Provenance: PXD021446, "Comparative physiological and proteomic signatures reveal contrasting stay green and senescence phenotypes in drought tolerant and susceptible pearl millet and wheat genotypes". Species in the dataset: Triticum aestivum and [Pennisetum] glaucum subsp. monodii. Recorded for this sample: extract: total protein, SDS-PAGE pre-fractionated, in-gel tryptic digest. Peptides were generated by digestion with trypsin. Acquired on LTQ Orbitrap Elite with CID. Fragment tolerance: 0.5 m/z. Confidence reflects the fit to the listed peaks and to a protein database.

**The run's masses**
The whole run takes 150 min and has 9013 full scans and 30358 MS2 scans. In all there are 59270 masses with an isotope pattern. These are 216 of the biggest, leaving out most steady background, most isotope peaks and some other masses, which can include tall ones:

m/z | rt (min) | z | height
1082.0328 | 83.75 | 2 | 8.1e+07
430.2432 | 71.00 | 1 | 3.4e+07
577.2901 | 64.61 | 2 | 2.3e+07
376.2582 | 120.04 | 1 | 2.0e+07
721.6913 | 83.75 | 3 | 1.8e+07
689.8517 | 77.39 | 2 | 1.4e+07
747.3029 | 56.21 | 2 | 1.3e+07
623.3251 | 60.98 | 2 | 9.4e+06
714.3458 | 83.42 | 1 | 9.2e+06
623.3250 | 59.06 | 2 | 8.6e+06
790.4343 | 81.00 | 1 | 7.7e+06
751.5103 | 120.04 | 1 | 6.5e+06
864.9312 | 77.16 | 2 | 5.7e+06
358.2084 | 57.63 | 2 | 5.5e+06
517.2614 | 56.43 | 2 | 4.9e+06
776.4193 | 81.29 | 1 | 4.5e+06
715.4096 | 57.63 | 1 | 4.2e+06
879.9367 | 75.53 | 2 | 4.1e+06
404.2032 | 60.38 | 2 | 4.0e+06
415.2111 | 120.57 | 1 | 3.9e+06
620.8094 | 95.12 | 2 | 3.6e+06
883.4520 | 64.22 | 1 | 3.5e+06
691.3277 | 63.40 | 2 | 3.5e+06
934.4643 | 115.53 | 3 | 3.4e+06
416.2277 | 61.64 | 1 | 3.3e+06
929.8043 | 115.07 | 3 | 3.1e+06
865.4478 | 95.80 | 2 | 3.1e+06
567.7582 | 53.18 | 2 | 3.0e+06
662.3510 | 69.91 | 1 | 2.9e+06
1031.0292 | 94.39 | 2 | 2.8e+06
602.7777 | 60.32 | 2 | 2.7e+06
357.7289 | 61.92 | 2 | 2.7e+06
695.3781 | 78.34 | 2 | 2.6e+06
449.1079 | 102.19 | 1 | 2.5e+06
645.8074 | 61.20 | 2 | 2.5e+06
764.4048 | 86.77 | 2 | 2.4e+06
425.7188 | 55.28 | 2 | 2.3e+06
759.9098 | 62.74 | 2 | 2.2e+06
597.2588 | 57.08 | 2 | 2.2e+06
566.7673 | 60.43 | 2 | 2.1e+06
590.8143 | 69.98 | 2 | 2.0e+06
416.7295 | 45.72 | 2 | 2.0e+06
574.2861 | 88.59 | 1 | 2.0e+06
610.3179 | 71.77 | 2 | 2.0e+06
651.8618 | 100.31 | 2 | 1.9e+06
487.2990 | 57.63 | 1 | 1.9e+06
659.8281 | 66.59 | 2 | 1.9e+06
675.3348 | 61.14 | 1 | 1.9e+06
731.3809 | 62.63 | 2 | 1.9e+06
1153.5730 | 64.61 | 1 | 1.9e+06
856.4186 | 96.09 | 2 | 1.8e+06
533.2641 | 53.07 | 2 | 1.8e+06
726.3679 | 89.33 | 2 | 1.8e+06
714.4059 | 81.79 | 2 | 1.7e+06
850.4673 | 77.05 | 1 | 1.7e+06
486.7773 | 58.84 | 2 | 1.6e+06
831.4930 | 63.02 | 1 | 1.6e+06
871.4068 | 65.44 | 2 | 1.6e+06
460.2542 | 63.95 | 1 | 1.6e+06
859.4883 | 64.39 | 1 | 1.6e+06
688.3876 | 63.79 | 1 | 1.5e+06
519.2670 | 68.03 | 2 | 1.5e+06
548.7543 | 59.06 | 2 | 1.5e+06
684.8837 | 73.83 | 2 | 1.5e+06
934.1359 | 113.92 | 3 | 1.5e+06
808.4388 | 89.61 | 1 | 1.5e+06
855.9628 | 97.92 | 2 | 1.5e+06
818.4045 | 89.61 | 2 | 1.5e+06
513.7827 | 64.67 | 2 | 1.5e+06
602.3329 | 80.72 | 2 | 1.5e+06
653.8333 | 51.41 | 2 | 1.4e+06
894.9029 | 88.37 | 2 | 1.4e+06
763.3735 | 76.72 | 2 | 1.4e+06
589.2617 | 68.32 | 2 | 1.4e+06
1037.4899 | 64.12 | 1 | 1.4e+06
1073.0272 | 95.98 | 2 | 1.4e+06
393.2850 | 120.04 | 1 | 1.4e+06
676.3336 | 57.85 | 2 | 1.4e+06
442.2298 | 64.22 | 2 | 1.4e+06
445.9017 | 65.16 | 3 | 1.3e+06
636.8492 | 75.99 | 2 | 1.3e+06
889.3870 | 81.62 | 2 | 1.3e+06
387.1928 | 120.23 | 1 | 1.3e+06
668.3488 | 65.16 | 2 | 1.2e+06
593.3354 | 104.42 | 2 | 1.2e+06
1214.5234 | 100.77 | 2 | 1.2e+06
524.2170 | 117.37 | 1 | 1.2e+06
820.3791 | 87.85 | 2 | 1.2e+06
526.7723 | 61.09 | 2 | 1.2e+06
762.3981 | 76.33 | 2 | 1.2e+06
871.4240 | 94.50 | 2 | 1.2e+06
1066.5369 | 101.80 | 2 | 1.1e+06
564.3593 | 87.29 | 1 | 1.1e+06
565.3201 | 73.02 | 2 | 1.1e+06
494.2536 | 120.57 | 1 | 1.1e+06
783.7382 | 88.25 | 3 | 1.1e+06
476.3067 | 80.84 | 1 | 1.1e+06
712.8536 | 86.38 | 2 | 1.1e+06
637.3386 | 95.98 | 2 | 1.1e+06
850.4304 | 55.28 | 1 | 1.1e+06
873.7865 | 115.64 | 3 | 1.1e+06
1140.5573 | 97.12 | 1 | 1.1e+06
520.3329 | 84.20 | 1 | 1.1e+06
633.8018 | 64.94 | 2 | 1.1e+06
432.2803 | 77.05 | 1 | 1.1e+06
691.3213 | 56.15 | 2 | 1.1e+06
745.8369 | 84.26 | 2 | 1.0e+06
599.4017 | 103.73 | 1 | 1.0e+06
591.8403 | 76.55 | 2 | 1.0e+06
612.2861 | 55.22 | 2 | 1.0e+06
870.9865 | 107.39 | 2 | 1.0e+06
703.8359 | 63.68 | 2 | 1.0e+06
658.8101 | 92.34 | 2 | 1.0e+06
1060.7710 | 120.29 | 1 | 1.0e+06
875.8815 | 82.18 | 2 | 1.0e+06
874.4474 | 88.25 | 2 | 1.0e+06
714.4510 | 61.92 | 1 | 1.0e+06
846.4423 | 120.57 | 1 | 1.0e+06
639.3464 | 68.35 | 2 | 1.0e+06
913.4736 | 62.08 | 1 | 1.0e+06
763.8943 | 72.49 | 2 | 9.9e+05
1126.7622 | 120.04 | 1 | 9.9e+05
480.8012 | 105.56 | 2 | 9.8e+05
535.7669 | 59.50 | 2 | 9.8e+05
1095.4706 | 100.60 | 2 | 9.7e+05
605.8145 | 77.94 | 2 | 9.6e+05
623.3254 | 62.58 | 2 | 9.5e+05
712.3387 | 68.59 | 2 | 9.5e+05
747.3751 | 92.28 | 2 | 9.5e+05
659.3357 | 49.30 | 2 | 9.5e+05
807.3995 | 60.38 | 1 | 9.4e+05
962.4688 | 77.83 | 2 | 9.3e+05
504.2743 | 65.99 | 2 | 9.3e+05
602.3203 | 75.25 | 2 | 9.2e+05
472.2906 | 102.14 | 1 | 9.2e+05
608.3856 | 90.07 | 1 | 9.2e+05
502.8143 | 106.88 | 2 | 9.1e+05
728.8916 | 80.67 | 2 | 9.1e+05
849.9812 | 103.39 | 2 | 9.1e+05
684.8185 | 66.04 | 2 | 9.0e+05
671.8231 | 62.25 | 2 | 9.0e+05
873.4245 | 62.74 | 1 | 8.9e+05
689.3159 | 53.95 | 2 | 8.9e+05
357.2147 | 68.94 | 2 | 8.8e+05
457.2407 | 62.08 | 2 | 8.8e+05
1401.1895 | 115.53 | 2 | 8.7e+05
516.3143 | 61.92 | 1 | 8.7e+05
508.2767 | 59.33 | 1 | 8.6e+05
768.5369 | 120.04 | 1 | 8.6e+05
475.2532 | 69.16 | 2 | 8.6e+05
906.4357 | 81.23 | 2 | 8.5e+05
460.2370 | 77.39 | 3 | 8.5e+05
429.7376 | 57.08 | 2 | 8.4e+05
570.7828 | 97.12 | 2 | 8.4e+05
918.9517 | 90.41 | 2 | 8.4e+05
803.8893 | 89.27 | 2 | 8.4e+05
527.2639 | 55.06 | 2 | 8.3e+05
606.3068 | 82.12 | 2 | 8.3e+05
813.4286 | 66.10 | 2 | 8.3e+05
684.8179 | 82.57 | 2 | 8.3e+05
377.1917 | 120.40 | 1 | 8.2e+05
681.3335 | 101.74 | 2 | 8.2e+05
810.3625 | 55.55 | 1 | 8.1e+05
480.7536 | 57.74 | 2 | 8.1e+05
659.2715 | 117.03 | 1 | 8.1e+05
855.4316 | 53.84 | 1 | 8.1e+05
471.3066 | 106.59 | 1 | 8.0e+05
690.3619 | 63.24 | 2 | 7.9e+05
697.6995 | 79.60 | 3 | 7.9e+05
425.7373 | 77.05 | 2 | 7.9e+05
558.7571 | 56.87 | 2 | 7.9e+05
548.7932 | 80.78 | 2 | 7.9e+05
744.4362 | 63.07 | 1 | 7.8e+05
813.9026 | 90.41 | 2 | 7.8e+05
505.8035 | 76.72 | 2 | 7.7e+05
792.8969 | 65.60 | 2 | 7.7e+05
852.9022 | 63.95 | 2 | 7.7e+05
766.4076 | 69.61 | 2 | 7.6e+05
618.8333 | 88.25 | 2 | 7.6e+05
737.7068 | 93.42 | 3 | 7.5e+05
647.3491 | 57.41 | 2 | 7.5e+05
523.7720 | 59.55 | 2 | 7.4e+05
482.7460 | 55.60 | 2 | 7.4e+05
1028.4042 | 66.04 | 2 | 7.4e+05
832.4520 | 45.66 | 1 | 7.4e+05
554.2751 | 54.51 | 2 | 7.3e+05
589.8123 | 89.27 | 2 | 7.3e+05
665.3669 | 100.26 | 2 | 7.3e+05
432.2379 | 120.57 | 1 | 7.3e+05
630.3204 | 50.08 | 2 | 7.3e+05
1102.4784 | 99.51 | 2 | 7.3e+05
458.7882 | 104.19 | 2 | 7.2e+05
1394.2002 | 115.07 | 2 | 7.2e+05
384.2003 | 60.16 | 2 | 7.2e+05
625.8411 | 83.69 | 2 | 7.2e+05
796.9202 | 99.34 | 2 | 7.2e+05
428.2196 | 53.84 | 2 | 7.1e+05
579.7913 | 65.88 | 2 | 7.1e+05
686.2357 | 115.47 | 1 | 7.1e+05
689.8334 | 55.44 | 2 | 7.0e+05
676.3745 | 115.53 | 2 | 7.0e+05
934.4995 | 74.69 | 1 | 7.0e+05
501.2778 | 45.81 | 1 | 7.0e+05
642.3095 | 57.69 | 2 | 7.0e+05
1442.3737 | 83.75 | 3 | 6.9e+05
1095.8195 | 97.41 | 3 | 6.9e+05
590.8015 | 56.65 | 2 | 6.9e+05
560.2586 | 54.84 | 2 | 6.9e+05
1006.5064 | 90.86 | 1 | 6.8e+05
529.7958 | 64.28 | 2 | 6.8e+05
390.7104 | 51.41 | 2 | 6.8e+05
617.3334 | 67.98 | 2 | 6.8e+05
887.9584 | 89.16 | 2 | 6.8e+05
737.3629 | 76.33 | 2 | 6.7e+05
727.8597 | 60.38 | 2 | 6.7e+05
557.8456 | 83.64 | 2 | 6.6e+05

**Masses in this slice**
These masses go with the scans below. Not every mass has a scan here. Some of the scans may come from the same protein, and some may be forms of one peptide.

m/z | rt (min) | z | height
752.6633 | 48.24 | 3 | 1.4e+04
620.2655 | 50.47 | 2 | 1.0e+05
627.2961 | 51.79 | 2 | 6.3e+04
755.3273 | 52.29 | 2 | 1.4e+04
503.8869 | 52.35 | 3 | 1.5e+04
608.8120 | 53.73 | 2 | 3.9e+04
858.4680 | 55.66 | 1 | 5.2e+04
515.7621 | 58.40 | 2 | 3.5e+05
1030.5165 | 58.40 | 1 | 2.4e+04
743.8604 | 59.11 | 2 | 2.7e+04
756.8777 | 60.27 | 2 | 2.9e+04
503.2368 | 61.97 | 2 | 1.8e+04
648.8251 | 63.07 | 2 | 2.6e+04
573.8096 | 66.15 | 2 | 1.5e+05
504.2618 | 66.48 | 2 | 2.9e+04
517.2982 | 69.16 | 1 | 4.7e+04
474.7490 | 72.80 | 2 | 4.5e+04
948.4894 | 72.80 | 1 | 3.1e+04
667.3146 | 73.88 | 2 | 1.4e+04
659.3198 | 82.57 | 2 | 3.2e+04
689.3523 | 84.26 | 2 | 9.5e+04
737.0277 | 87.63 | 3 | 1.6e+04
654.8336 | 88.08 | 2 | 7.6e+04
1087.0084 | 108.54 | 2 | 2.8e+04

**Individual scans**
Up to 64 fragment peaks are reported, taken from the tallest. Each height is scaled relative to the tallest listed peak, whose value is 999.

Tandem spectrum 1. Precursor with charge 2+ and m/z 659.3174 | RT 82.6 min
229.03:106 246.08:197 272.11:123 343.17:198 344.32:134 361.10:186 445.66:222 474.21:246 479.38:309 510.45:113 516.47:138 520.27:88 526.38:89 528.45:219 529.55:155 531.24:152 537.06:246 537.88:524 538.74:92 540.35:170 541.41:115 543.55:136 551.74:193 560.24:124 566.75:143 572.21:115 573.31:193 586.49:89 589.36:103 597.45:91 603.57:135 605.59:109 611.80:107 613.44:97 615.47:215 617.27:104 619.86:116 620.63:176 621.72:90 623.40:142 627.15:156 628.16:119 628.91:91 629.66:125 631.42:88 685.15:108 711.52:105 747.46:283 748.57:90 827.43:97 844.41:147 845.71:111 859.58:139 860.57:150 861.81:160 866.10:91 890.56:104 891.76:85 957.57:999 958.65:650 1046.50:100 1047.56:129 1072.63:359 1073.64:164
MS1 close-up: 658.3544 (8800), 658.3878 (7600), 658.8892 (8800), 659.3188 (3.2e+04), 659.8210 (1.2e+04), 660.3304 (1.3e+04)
Hits:
#1 NMDPLSSVMAPR - 0.99
Assignments:
  272.11 y2
  474.21 y4
  573.31 y5
  747.46 y7
  860.57 y8
  957.57 y9
  479.38 y9^2
  1072.63 y10
  246.08 b2
  361.10 b3
  844.41 b8
  1046.50 b10
  229.03 b2-NH3
  343.17 y3 or b3-H2O
  748.57 y7+i
  958.65 y9+i
  1073.64 y10+i

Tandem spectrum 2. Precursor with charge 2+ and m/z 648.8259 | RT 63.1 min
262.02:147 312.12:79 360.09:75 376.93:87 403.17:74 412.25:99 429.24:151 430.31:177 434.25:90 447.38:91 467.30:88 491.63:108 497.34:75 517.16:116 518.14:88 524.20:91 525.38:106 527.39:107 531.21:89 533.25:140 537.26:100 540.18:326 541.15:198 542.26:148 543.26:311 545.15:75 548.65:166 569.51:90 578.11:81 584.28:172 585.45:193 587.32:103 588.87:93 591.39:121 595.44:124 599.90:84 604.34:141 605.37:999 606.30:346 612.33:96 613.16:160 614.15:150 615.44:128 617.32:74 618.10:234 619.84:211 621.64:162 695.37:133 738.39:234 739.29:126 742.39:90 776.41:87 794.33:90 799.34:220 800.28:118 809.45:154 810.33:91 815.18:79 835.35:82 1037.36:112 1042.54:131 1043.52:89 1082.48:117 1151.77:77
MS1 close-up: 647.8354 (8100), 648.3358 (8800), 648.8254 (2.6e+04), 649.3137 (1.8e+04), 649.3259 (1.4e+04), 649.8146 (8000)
Hits:
#1 LTDGTAVVYDSR - 0.90
Assignments:
  262.02 y2
  540.18 y4
  738.39 y6
  809.45 y7
  1082.48 y10
  360.09 y3-NH3
  312.12 b3-H2O
  810.33 y7+i

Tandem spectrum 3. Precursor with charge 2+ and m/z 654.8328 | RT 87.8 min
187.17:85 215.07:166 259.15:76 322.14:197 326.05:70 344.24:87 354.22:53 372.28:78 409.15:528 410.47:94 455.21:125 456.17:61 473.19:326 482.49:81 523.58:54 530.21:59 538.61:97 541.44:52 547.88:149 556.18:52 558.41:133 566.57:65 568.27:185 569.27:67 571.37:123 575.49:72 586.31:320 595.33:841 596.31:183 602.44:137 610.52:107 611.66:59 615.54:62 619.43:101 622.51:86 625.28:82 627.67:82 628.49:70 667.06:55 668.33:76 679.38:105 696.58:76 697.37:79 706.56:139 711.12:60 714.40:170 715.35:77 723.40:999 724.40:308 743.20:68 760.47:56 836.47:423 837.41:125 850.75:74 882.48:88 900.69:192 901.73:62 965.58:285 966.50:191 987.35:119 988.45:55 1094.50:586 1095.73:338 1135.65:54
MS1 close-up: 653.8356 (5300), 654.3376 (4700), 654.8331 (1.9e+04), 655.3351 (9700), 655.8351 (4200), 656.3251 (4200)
Hits:
#1 TLEEIQWSFR - 0.99
Assignments:
  322.14 y2
  409.15 y3
  595.33 y4
  723.40 y5
  836.47 y6
  965.58 y7
  1094.50 y8
  547.88 y8^2
  215.07 b2
  344.24 b3
  473.19 b4
  586.31 b5
  714.40 b6
  987.35 b8
  326.05 b3-H2O
  455.21 b4-H2O
  568.27 b5-H2O
  697.37 b6-NH3
  882.48 b7-H2O
  187.17 a2
  569.27 b5-H2O+i
  596.31 y4+i
  715.35 b6+i
  724.40 y5+i
  837.41 y6+i
  966.50 y7+i
  988.45 b8+i

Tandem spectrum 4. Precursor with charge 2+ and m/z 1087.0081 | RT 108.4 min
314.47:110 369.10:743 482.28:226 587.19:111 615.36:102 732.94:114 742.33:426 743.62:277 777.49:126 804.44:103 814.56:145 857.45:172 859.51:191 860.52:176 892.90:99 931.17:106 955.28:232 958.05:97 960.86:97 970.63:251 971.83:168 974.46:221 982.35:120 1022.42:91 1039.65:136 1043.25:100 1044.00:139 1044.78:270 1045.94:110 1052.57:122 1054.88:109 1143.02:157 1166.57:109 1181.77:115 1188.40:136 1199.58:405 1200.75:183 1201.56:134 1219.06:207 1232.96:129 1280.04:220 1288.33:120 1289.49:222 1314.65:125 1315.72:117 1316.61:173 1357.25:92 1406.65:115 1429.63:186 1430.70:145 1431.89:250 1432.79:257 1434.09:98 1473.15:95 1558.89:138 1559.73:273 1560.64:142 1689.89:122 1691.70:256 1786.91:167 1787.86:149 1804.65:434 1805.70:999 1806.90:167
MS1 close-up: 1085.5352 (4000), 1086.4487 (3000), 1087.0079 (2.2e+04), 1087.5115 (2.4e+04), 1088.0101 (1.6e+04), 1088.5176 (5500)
Hits:
#1 WGELEEDDGGDLDFLLPPR - 0.99
Assignments:
  369.10 y3
  482.28 y4
  742.33 y6
  857.45 y7
  970.63 y8
  1199.58 y11
  1314.65 y12
  1429.63 y13
  1558.89 y14
  615.36 b5
  859.51 b7
  974.46 b8
  1316.61 b12
  1691.70 b15
  1804.65 b16
  587.19 a5
  1200.75 y11+i
  1315.72 y12+i
  1430.70 y13+i

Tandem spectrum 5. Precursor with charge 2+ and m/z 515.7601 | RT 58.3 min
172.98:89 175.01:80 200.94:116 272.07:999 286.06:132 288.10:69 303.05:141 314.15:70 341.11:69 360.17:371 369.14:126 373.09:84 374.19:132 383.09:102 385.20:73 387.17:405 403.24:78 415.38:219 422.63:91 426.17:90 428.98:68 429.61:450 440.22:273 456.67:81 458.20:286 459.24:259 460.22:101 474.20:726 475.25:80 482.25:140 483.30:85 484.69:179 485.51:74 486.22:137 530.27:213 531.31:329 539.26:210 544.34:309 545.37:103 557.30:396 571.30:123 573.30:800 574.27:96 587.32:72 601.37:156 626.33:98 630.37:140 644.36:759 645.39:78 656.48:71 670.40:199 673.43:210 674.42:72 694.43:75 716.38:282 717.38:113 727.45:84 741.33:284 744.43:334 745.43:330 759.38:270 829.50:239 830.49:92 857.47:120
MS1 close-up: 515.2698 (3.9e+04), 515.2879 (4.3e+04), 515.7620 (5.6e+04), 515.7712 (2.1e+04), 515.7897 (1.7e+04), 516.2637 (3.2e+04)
Hits:
#1 GDLTAVSDPR - 0.99
Assignments:
  175.01 y1
  272.07 y2
  474.20 y4
  573.30 y5
  644.36 y6
  745.43 y7
  429.61 y8^2
  172.98 b2
  286.06 b3
  458.20 b5
  557.30 b6
  759.38 b8
  440.22 b5-H2O
  539.26 b6-H2O
  741.33 b8-H2O
  369.14 b4-H2O or y3-H2O
  387.17 y3 or b4
  626.33 b7-H2O or y6-H2O
  475.25 y4+i
  574.27 y5+i
  645.39 y6+i

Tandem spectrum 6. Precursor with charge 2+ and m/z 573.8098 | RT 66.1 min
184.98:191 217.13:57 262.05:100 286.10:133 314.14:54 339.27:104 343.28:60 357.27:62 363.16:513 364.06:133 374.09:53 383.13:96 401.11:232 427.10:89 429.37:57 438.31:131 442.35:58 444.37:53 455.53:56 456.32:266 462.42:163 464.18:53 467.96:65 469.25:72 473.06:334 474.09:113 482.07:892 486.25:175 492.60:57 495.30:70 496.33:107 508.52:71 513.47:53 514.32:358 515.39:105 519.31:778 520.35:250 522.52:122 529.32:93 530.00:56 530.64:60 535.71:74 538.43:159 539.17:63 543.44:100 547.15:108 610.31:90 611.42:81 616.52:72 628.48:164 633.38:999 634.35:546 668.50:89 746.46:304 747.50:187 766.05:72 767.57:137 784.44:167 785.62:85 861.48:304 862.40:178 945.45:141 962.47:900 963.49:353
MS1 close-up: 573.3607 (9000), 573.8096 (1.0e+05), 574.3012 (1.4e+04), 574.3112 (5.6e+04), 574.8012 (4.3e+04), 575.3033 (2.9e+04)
Hits:
#1 AITDLNGVTSR - 0.99
Assignments:
  262.05 y2
  363.16 y3
  462.42 y4
  519.31 y5
  633.38 y6
  746.46 y7
  861.48 y8
  962.47 y9
  482.07 y9^2
  538.43 y10^2
  286.10 b3
  401.11 b4
  514.32 b5
  628.48 b6
  784.44 b8
  444.37 y4-H2O
  945.45 y9-NH3
  383.13 b4-H2O
  496.33 b5-H2O
  610.31 b6-H2O
  364.06 y3+i
  515.39 b5+i
  520.35 y5+i
  634.35 y6+i
  747.50 y7+i
  785.62 b8+i
  862.40 y8+i
  963.49 y9+i

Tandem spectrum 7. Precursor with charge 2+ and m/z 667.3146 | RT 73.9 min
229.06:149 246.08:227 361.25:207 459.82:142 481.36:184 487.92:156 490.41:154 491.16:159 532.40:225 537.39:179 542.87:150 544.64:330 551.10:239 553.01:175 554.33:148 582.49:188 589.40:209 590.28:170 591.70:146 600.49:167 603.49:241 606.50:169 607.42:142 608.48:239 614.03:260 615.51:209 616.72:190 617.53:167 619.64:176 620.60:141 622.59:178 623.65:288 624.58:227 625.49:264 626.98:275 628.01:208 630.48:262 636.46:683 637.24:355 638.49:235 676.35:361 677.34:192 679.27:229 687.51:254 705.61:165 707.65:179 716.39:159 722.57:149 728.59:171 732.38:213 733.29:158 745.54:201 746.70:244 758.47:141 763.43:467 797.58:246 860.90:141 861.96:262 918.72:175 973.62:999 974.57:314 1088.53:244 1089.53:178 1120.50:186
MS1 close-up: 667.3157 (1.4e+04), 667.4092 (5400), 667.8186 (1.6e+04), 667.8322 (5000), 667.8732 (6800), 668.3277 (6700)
Relative to scan 1, this peptide measures about 15.99 Da heavier. Shared peaks include that scan's b2 and b3. Shifted by that mass: scan 1's y5 to 589.40, y7 to 763.43, y9 to 973.62, y10 to 1088.53.
Hits:
#1 NMDPLSSVM(ox)APR - 0.98
Assignments:
  589.40 y5
  676.35 y6
  763.43 y7
  973.62 y9
  1088.53 y10
  544.64 y10^2
  246.08 b2
  361.25 b3
  229.06 b2-NH3
  554.33 b5-NH3
  677.34 y6+i
  974.57 y9+i
  1089.53 y10+i

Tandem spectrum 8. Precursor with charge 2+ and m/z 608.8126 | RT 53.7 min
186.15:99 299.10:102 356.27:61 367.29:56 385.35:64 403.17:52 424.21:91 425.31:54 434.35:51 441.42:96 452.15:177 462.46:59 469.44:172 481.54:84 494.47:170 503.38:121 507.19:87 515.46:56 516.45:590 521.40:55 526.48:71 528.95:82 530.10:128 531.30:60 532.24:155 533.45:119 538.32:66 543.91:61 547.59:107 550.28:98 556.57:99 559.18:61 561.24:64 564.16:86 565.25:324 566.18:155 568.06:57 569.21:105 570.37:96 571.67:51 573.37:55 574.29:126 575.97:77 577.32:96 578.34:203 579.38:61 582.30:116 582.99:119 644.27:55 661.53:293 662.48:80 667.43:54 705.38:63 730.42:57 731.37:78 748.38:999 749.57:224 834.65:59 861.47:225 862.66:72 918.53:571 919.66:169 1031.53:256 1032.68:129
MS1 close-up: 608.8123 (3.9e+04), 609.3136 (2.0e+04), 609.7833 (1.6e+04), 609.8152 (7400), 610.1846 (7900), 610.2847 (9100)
Hits:
#1 GQLGLSEEQQK - 0.99
Assignments:
  403.17 y3
  532.24 y4
  661.53 y5
  748.38 y6
  861.47 y7
  918.53 y8
  1031.53 y9
  516.45 y9^2
  186.15 b2
  299.10 b3
  356.27 b4
  469.44 b5
  385.35 y3-H2O
  644.27 y5-NH3
  730.42 y6-H2O
  731.37 y6-NH3
  452.15 b5-NH3
  538.32 b6-H2O
  667.43 b7-H2O
  662.48 y5+i
  749.57 y6+i
  862.66 y7+i
  919.66 y8+i
  1032.68 y9+i

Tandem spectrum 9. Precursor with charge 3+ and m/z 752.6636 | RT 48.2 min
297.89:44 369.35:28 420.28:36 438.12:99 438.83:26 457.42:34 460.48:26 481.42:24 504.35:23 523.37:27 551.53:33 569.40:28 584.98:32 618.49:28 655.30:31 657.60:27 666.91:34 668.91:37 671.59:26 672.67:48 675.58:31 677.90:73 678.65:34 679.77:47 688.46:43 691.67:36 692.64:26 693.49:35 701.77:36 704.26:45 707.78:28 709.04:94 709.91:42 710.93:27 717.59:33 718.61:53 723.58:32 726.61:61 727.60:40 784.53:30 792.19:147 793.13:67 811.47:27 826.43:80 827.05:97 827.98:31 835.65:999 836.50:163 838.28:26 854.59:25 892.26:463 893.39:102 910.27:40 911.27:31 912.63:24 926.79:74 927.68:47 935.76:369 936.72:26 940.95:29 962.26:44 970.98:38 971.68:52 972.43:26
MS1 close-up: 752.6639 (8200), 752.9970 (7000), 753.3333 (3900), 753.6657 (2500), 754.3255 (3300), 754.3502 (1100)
Hits:
#1 EGEASISNNGEQEGHQETSPR - 0.99
Assignments:
  792.19 y14^2
  835.65 y15^2
  892.26 y16^2
  935.76 y17^2
  826.43 y15-H2O^2

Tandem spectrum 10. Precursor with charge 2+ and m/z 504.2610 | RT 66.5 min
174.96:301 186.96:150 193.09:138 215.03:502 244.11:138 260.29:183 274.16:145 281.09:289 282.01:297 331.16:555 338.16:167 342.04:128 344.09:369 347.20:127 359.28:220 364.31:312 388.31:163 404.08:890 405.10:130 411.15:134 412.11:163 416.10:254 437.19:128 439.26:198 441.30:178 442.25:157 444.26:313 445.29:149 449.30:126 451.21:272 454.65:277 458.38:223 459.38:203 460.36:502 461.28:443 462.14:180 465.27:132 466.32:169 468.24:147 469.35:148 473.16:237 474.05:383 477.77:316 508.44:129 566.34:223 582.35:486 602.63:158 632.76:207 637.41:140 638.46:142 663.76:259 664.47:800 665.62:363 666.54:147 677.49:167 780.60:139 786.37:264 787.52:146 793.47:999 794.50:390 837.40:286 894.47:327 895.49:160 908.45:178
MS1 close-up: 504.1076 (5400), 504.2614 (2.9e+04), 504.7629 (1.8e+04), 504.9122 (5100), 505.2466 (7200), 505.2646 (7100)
Hits:
#1 VDEYGLGVR - 0.99
Assignments:
  174.96 y1
  274.16 y2
  331.16 y3
  444.26 y4
  664.47 y6
  793.47 y7
  908.45 y8
  454.65 y8^2
  215.03 b2
  344.09 b3
  665.62 y6+i
  794.50 y7+i

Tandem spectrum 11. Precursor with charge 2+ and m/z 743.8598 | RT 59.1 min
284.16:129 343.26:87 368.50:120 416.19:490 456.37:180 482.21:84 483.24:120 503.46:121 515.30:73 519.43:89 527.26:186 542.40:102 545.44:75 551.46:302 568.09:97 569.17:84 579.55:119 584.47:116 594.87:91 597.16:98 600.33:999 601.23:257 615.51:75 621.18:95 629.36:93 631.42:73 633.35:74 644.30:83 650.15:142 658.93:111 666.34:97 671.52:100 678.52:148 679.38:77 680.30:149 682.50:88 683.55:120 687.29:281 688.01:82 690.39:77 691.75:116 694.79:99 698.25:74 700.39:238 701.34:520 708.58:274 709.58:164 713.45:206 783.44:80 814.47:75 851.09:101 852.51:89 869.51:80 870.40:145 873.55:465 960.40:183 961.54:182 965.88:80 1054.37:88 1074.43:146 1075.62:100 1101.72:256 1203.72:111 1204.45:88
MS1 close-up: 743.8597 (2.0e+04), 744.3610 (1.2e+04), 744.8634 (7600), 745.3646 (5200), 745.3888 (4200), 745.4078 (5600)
Hits:
#1 IGLENSEGSPSPSGR - 0.99
Assignments:
  416.19 y4
  600.33 y6
  687.29 y7
  873.55 y9
  960.40 y10
  1074.43 y11
  658.93 y13^2
  284.16 b3
  527.26 b5
  597.16 b6-NH3
  870.40 b9-NH3
  1054.37 b11-NH3
  601.23 y6+i
  1075.62 y11+i

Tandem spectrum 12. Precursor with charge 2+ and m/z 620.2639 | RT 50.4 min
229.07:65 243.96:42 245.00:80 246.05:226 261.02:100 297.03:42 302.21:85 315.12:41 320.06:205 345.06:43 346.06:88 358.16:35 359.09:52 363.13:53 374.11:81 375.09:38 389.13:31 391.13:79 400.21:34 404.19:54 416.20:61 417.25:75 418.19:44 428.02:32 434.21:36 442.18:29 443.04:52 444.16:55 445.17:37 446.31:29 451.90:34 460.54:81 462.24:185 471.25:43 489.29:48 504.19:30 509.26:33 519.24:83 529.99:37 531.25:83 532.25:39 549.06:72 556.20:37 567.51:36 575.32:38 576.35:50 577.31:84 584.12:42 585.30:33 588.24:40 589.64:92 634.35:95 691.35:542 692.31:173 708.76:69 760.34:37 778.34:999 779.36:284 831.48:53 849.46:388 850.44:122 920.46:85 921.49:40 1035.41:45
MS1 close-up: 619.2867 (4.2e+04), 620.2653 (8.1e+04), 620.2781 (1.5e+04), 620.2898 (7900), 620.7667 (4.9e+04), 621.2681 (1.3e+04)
Hits:
#1 FGDAASGDDASAR - 0.99
Assignments:
  246.05 y2
  404.19 y4
  519.24 y5
  634.35 y6
  691.35 y7
  346.06 y7^2
  778.34 y8
  849.46 y9
  920.46 y10
  1035.41 y11
  320.06 b3
  391.13 b4
  462.24 b5
  229.07 y2-NH3
  315.12 y3-H2O
  760.34 y8-H2O
  302.21 b3-H2O
  374.11 b4-NH3
  444.16 b5-H2O
  531.25 b6-H2O
  588.24 b7-H2O
  363.13 a4
  434.21 a5
  532.25 b6-H2O+i
  692.31 y7+i
  779.36 y8+i
  850.44 y9+i
  921.49 y10+i

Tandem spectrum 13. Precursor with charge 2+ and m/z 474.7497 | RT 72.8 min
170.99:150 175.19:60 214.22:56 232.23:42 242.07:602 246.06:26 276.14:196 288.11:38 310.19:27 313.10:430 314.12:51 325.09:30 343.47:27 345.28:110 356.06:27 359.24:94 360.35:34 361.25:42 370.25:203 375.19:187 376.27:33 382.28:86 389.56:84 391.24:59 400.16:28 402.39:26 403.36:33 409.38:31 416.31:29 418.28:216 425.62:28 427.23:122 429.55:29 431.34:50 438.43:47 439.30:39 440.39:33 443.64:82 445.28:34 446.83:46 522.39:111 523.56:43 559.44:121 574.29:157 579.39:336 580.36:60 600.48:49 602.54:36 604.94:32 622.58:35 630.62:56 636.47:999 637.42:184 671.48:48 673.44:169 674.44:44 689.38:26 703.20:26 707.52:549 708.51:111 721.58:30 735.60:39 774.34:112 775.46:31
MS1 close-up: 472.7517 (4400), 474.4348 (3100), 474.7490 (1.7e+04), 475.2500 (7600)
Hits:
#1 (ac)-AGAAGGFVTR - 0.99
Assignments:
  175.19 y1
  276.14 y2
  375.19 y3
  522.39 y4
  579.39 y5
  636.47 y6
  707.52 y7
  418.28 y9^2
  170.99 b2
  242.07 b3
  313.10 b4
  370.25 b5
  427.23 b6
  574.29 b7
  673.44 b8
  774.34 b9
  689.38 y7-H2O
  214.22 a3
  376.27 y3+i
  523.56 y4+i
  580.36 y5+i
  637.42 y6+i
  674.44 b8+i
  708.51 y7+i
  775.46 b9+i

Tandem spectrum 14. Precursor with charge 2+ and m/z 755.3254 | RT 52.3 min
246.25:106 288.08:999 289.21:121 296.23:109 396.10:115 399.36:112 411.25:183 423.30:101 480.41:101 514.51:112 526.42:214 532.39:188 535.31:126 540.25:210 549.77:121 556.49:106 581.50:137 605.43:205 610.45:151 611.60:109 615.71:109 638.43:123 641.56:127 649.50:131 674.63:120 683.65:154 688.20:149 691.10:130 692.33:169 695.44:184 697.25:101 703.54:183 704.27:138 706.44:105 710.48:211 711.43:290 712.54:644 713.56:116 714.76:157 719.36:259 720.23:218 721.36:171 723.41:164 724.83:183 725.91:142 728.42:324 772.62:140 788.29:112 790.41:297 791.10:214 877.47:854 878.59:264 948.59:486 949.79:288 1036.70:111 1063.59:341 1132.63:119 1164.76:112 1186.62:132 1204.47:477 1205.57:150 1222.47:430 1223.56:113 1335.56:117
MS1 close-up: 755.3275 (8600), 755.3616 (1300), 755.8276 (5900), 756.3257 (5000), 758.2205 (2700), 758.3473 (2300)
Hits:
#1 ESETDASSYHDIR - 0.99
Assignments:
  288.08 y2
  540.25 y4
  703.54 y5
  790.41 y6
  877.47 y7
  948.59 y8
  1063.59 y9
  532.39 y9^2
  1164.76 y10
  691.10 y12^2
  1222.47 b11
  1335.56 b12
  1204.47 b11-H2O
  878.59 y7+i
  949.79 y8+i
  1205.57 b11-H2O+i
  1223.56 b11+i

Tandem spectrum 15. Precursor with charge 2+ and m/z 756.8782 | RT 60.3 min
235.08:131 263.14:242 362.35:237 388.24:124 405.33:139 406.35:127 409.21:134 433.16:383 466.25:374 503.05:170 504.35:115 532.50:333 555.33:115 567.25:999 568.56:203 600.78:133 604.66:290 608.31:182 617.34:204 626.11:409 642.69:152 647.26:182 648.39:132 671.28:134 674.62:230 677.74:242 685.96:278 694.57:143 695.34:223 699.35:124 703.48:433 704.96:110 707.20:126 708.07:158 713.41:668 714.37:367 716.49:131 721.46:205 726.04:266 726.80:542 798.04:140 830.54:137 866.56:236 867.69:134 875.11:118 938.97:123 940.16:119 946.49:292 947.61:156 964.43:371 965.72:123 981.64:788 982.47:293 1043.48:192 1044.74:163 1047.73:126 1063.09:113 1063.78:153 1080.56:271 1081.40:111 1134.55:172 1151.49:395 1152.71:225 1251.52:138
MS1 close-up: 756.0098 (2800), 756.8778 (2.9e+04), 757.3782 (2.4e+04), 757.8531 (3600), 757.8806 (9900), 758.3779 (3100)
Hits:
#1 VYVAVDQK(carb)TGM(ox)SR - 0.80
Assignments:
  409.21 y3
  466.25 y4
  567.25 y5
  866.56 y7
  981.64 y8
  1080.56 y9
  1151.49 y10
  626.11 y11^2
  263.14 b2
  362.35 b3
  433.16 b4
  532.50 b5
  647.26 b6
  946.49 b8
  1047.73 b9
  1251.52 b11
  1134.55 y10-NH3
  235.08 a2
  405.33 a4
  504.35 a5
  867.69 y7+i
  947.61 b8+i
  982.47 y8+i
  1081.40 y9+i

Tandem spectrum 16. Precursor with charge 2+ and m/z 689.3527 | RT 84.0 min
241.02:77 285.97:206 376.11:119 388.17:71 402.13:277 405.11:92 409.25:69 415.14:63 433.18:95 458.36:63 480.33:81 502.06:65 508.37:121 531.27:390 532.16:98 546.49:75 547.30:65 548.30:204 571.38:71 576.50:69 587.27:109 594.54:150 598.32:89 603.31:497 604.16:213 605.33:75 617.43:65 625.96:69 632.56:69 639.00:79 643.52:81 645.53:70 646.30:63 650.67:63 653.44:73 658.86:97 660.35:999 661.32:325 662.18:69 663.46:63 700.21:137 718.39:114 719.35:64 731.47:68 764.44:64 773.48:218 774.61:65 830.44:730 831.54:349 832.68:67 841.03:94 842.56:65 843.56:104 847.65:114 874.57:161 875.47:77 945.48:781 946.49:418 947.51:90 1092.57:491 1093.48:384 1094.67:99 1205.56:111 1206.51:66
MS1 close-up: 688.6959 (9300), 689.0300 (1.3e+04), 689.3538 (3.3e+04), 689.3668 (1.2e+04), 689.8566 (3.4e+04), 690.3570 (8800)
Hits:
#1 TALFDGIEEGGIR - 0.99
Assignments:
  402.13 y4
  531.27 y5
  660.35 y6
  773.48 y7
  830.44 y8
  945.48 y9
  1092.57 y10
  1205.56 y11
  603.31 y11^2
  639.00 y12^2
  433.18 b4
  548.30 b5
  605.33 b6
  718.39 b7
  594.54 y11-H2O^2
  587.27 b6-H2O
  532.16 y5+i
  661.32 y6+i
  719.35 b7+i
  774.61 y7+i
  831.54 y8+i
  946.49 y9+i
  1093.48 y10+i
  1206.51 y11+i

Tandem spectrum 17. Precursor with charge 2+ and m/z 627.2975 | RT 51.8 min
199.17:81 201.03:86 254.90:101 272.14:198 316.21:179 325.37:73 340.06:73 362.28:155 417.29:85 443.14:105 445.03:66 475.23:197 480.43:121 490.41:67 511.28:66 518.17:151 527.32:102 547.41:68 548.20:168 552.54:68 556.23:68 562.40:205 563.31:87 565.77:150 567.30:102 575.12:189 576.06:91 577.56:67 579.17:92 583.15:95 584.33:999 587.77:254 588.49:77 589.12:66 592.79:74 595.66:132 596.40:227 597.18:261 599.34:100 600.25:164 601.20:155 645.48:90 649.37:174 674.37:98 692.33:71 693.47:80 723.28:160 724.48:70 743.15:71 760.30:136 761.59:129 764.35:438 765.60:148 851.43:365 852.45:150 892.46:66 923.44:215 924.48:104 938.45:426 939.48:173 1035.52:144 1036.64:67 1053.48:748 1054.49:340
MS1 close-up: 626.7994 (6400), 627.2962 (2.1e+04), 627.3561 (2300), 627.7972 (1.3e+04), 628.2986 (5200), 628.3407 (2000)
Hits:
#1 SLDSSDSSLSQK - 0.99
Assignments:
  362.28 y3
  475.23 y4
  562.40 y5
  649.37 y6
  325.37 y6^2
  764.35 y7
  851.43 y8
  938.45 y9
  1053.48 y10
  527.32 y10^2
  201.03 b2
  316.21 b3
  692.33 b7
  892.46 b9
  1035.52 y10-H2O
  674.37 b7-H2O
  563.31 y5+i
  852.45 y8+i
  939.48 y9+i
  1036.64 y10-H2O+i
  1054.49 y10+i

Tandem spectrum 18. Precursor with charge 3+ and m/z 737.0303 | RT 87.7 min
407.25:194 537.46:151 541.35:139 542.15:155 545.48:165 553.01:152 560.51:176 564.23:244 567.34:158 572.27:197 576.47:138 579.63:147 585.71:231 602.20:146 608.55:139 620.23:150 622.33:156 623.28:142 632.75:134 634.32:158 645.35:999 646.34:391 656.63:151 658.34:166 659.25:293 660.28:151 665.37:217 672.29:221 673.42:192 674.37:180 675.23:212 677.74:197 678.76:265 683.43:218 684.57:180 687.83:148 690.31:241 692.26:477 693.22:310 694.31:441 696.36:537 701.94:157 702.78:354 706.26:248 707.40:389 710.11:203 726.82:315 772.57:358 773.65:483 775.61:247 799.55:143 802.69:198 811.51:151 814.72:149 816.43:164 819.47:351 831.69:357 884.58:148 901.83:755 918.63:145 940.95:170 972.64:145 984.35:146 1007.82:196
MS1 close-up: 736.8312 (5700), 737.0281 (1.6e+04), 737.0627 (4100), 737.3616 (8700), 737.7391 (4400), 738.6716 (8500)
Hits:
#1 NYEPSEVPFDISSVPK(carb)ETK - 0.35
Assignments:
  645.35 y5
  918.63 y8
  696.36 y12^2
  901.83 y16^2
  407.25 b3
  819.47 b7
  831.69 y7 or b15^2

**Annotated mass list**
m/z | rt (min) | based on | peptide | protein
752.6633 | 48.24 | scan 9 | EGEASISNNGEQEGHQETSPR | SEC7 domain-containing protein (A0A9R1ES68)
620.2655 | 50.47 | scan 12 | FGDAASGDDASAR | Eukaryotic translation initiation factor 3 subunit G (U5HTF2)
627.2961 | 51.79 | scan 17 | SLDSSDSSLSQK | SEC7 domain-containing protein (A0A9R1ES68)
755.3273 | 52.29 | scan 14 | ESETDASSYHDIR | SEC7 domain-containing protein (A0A9R1ES68)
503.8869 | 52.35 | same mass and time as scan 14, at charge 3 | ESETDASSYHDIR | SEC7 domain-containing protein (A0A9R1ES68)
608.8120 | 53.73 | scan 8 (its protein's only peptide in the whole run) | GQLGLSEEQQK | Altered inheritance of mitochondria protein 32 (A0A3B5Y081) (rests on one peptide)
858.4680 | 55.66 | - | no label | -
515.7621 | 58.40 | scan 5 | GDLTAVSDPR | Glutathione hydrolase (A0A9R1EU19)
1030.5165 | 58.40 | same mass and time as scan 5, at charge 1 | GDLTAVSDPR | Glutathione hydrolase (A0A9R1EU19)
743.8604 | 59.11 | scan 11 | IGLENSEGSPSPSGR | a variant or close relative of SEC7 domain-containing protein (A0A9R1ES68)
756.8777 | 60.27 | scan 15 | VYVAVDQK(carb)TGM(ox)SR (uncertain) | Eukaryotic translation initiation factor 3 subunit G (U5HTF2), if the peptide is right
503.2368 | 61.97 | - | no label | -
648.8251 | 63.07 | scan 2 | LTDGTAVVYDSR | Glutathione hydrolase (A0A9R1EU19)
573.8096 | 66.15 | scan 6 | AITDLNGVTSR | Coatomer subunit gamma (A0A1D5SRA5)
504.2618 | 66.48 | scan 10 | VDEYGLGVR | Coatomer subunit gamma (A0A1D5SRA5)
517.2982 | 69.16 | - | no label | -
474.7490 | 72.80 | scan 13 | (ac)-AGAAGGFVTR | SEC7 domain-containing protein (A0A9R1ES68)
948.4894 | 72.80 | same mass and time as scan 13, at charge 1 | (ac)-AGAAGGFVTR | SEC7 domain-containing protein (A0A9R1ES68)
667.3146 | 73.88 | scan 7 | NMDPLSSVM(ox)APR | Glutathione hydrolase (A0A9R1EU19)
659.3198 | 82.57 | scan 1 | NMDPLSSVMAPR | Glutathione hydrolase (A0A9R1EU19)
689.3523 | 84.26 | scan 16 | TALFDGIEEGGIR | SNARE protein (A0A1I9QL84)
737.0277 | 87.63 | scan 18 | NYEPSEVPFDISSVPK(carb)ETK (only a guess) | Coatomer subunit gamma (A0A1D5SRA5), if the peptide is right
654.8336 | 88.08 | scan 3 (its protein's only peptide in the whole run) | TLEEIQWSFR | Major facilitator superfamily (MFS) profile domain-containing protein (A0A3B6IYK1) (rests on one peptide)
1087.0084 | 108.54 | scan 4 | WGELEEDDGGDLDFLLPPR | Eukaryotic translation initiation factor 3 subunit G (U5HTF2)

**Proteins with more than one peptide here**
- Scans 1, 2, 5 and 7: 3 peptides of Glutathione hydrolase (CAMPLR22A2D_LOCUS3233, A0A9R1EU19, Triticum aestivum). These scans cover residues 91-102, 480-491 and 551-560 of its 568 residues.
- Scans 4 and 12: 2 peptides of Eukaryotic translation initiation factor 3 subunit G (LOC123138889, U5HTF2, Triticum aestivum). These scans cover residues 9-27 and 81-93 of its 289 residues. Scan 15 may belong here too.
- Scans 6 and 10: 2 peptides of Coatomer subunit gamma (LOC123121694, A0A1D5SRA5, Triticum aestivum). These scans cover residues 279-289 and 797-805 of its 889 residues. Scan 18 may belong here too.
- Scans 9, 11, 13, 14 and 17: 5 peptides of SEC7 domain-containing protein (CAMPLR22A2D_LOCUS1958, A0A9R1ES68, Triticum aestivum) or of its close relatives.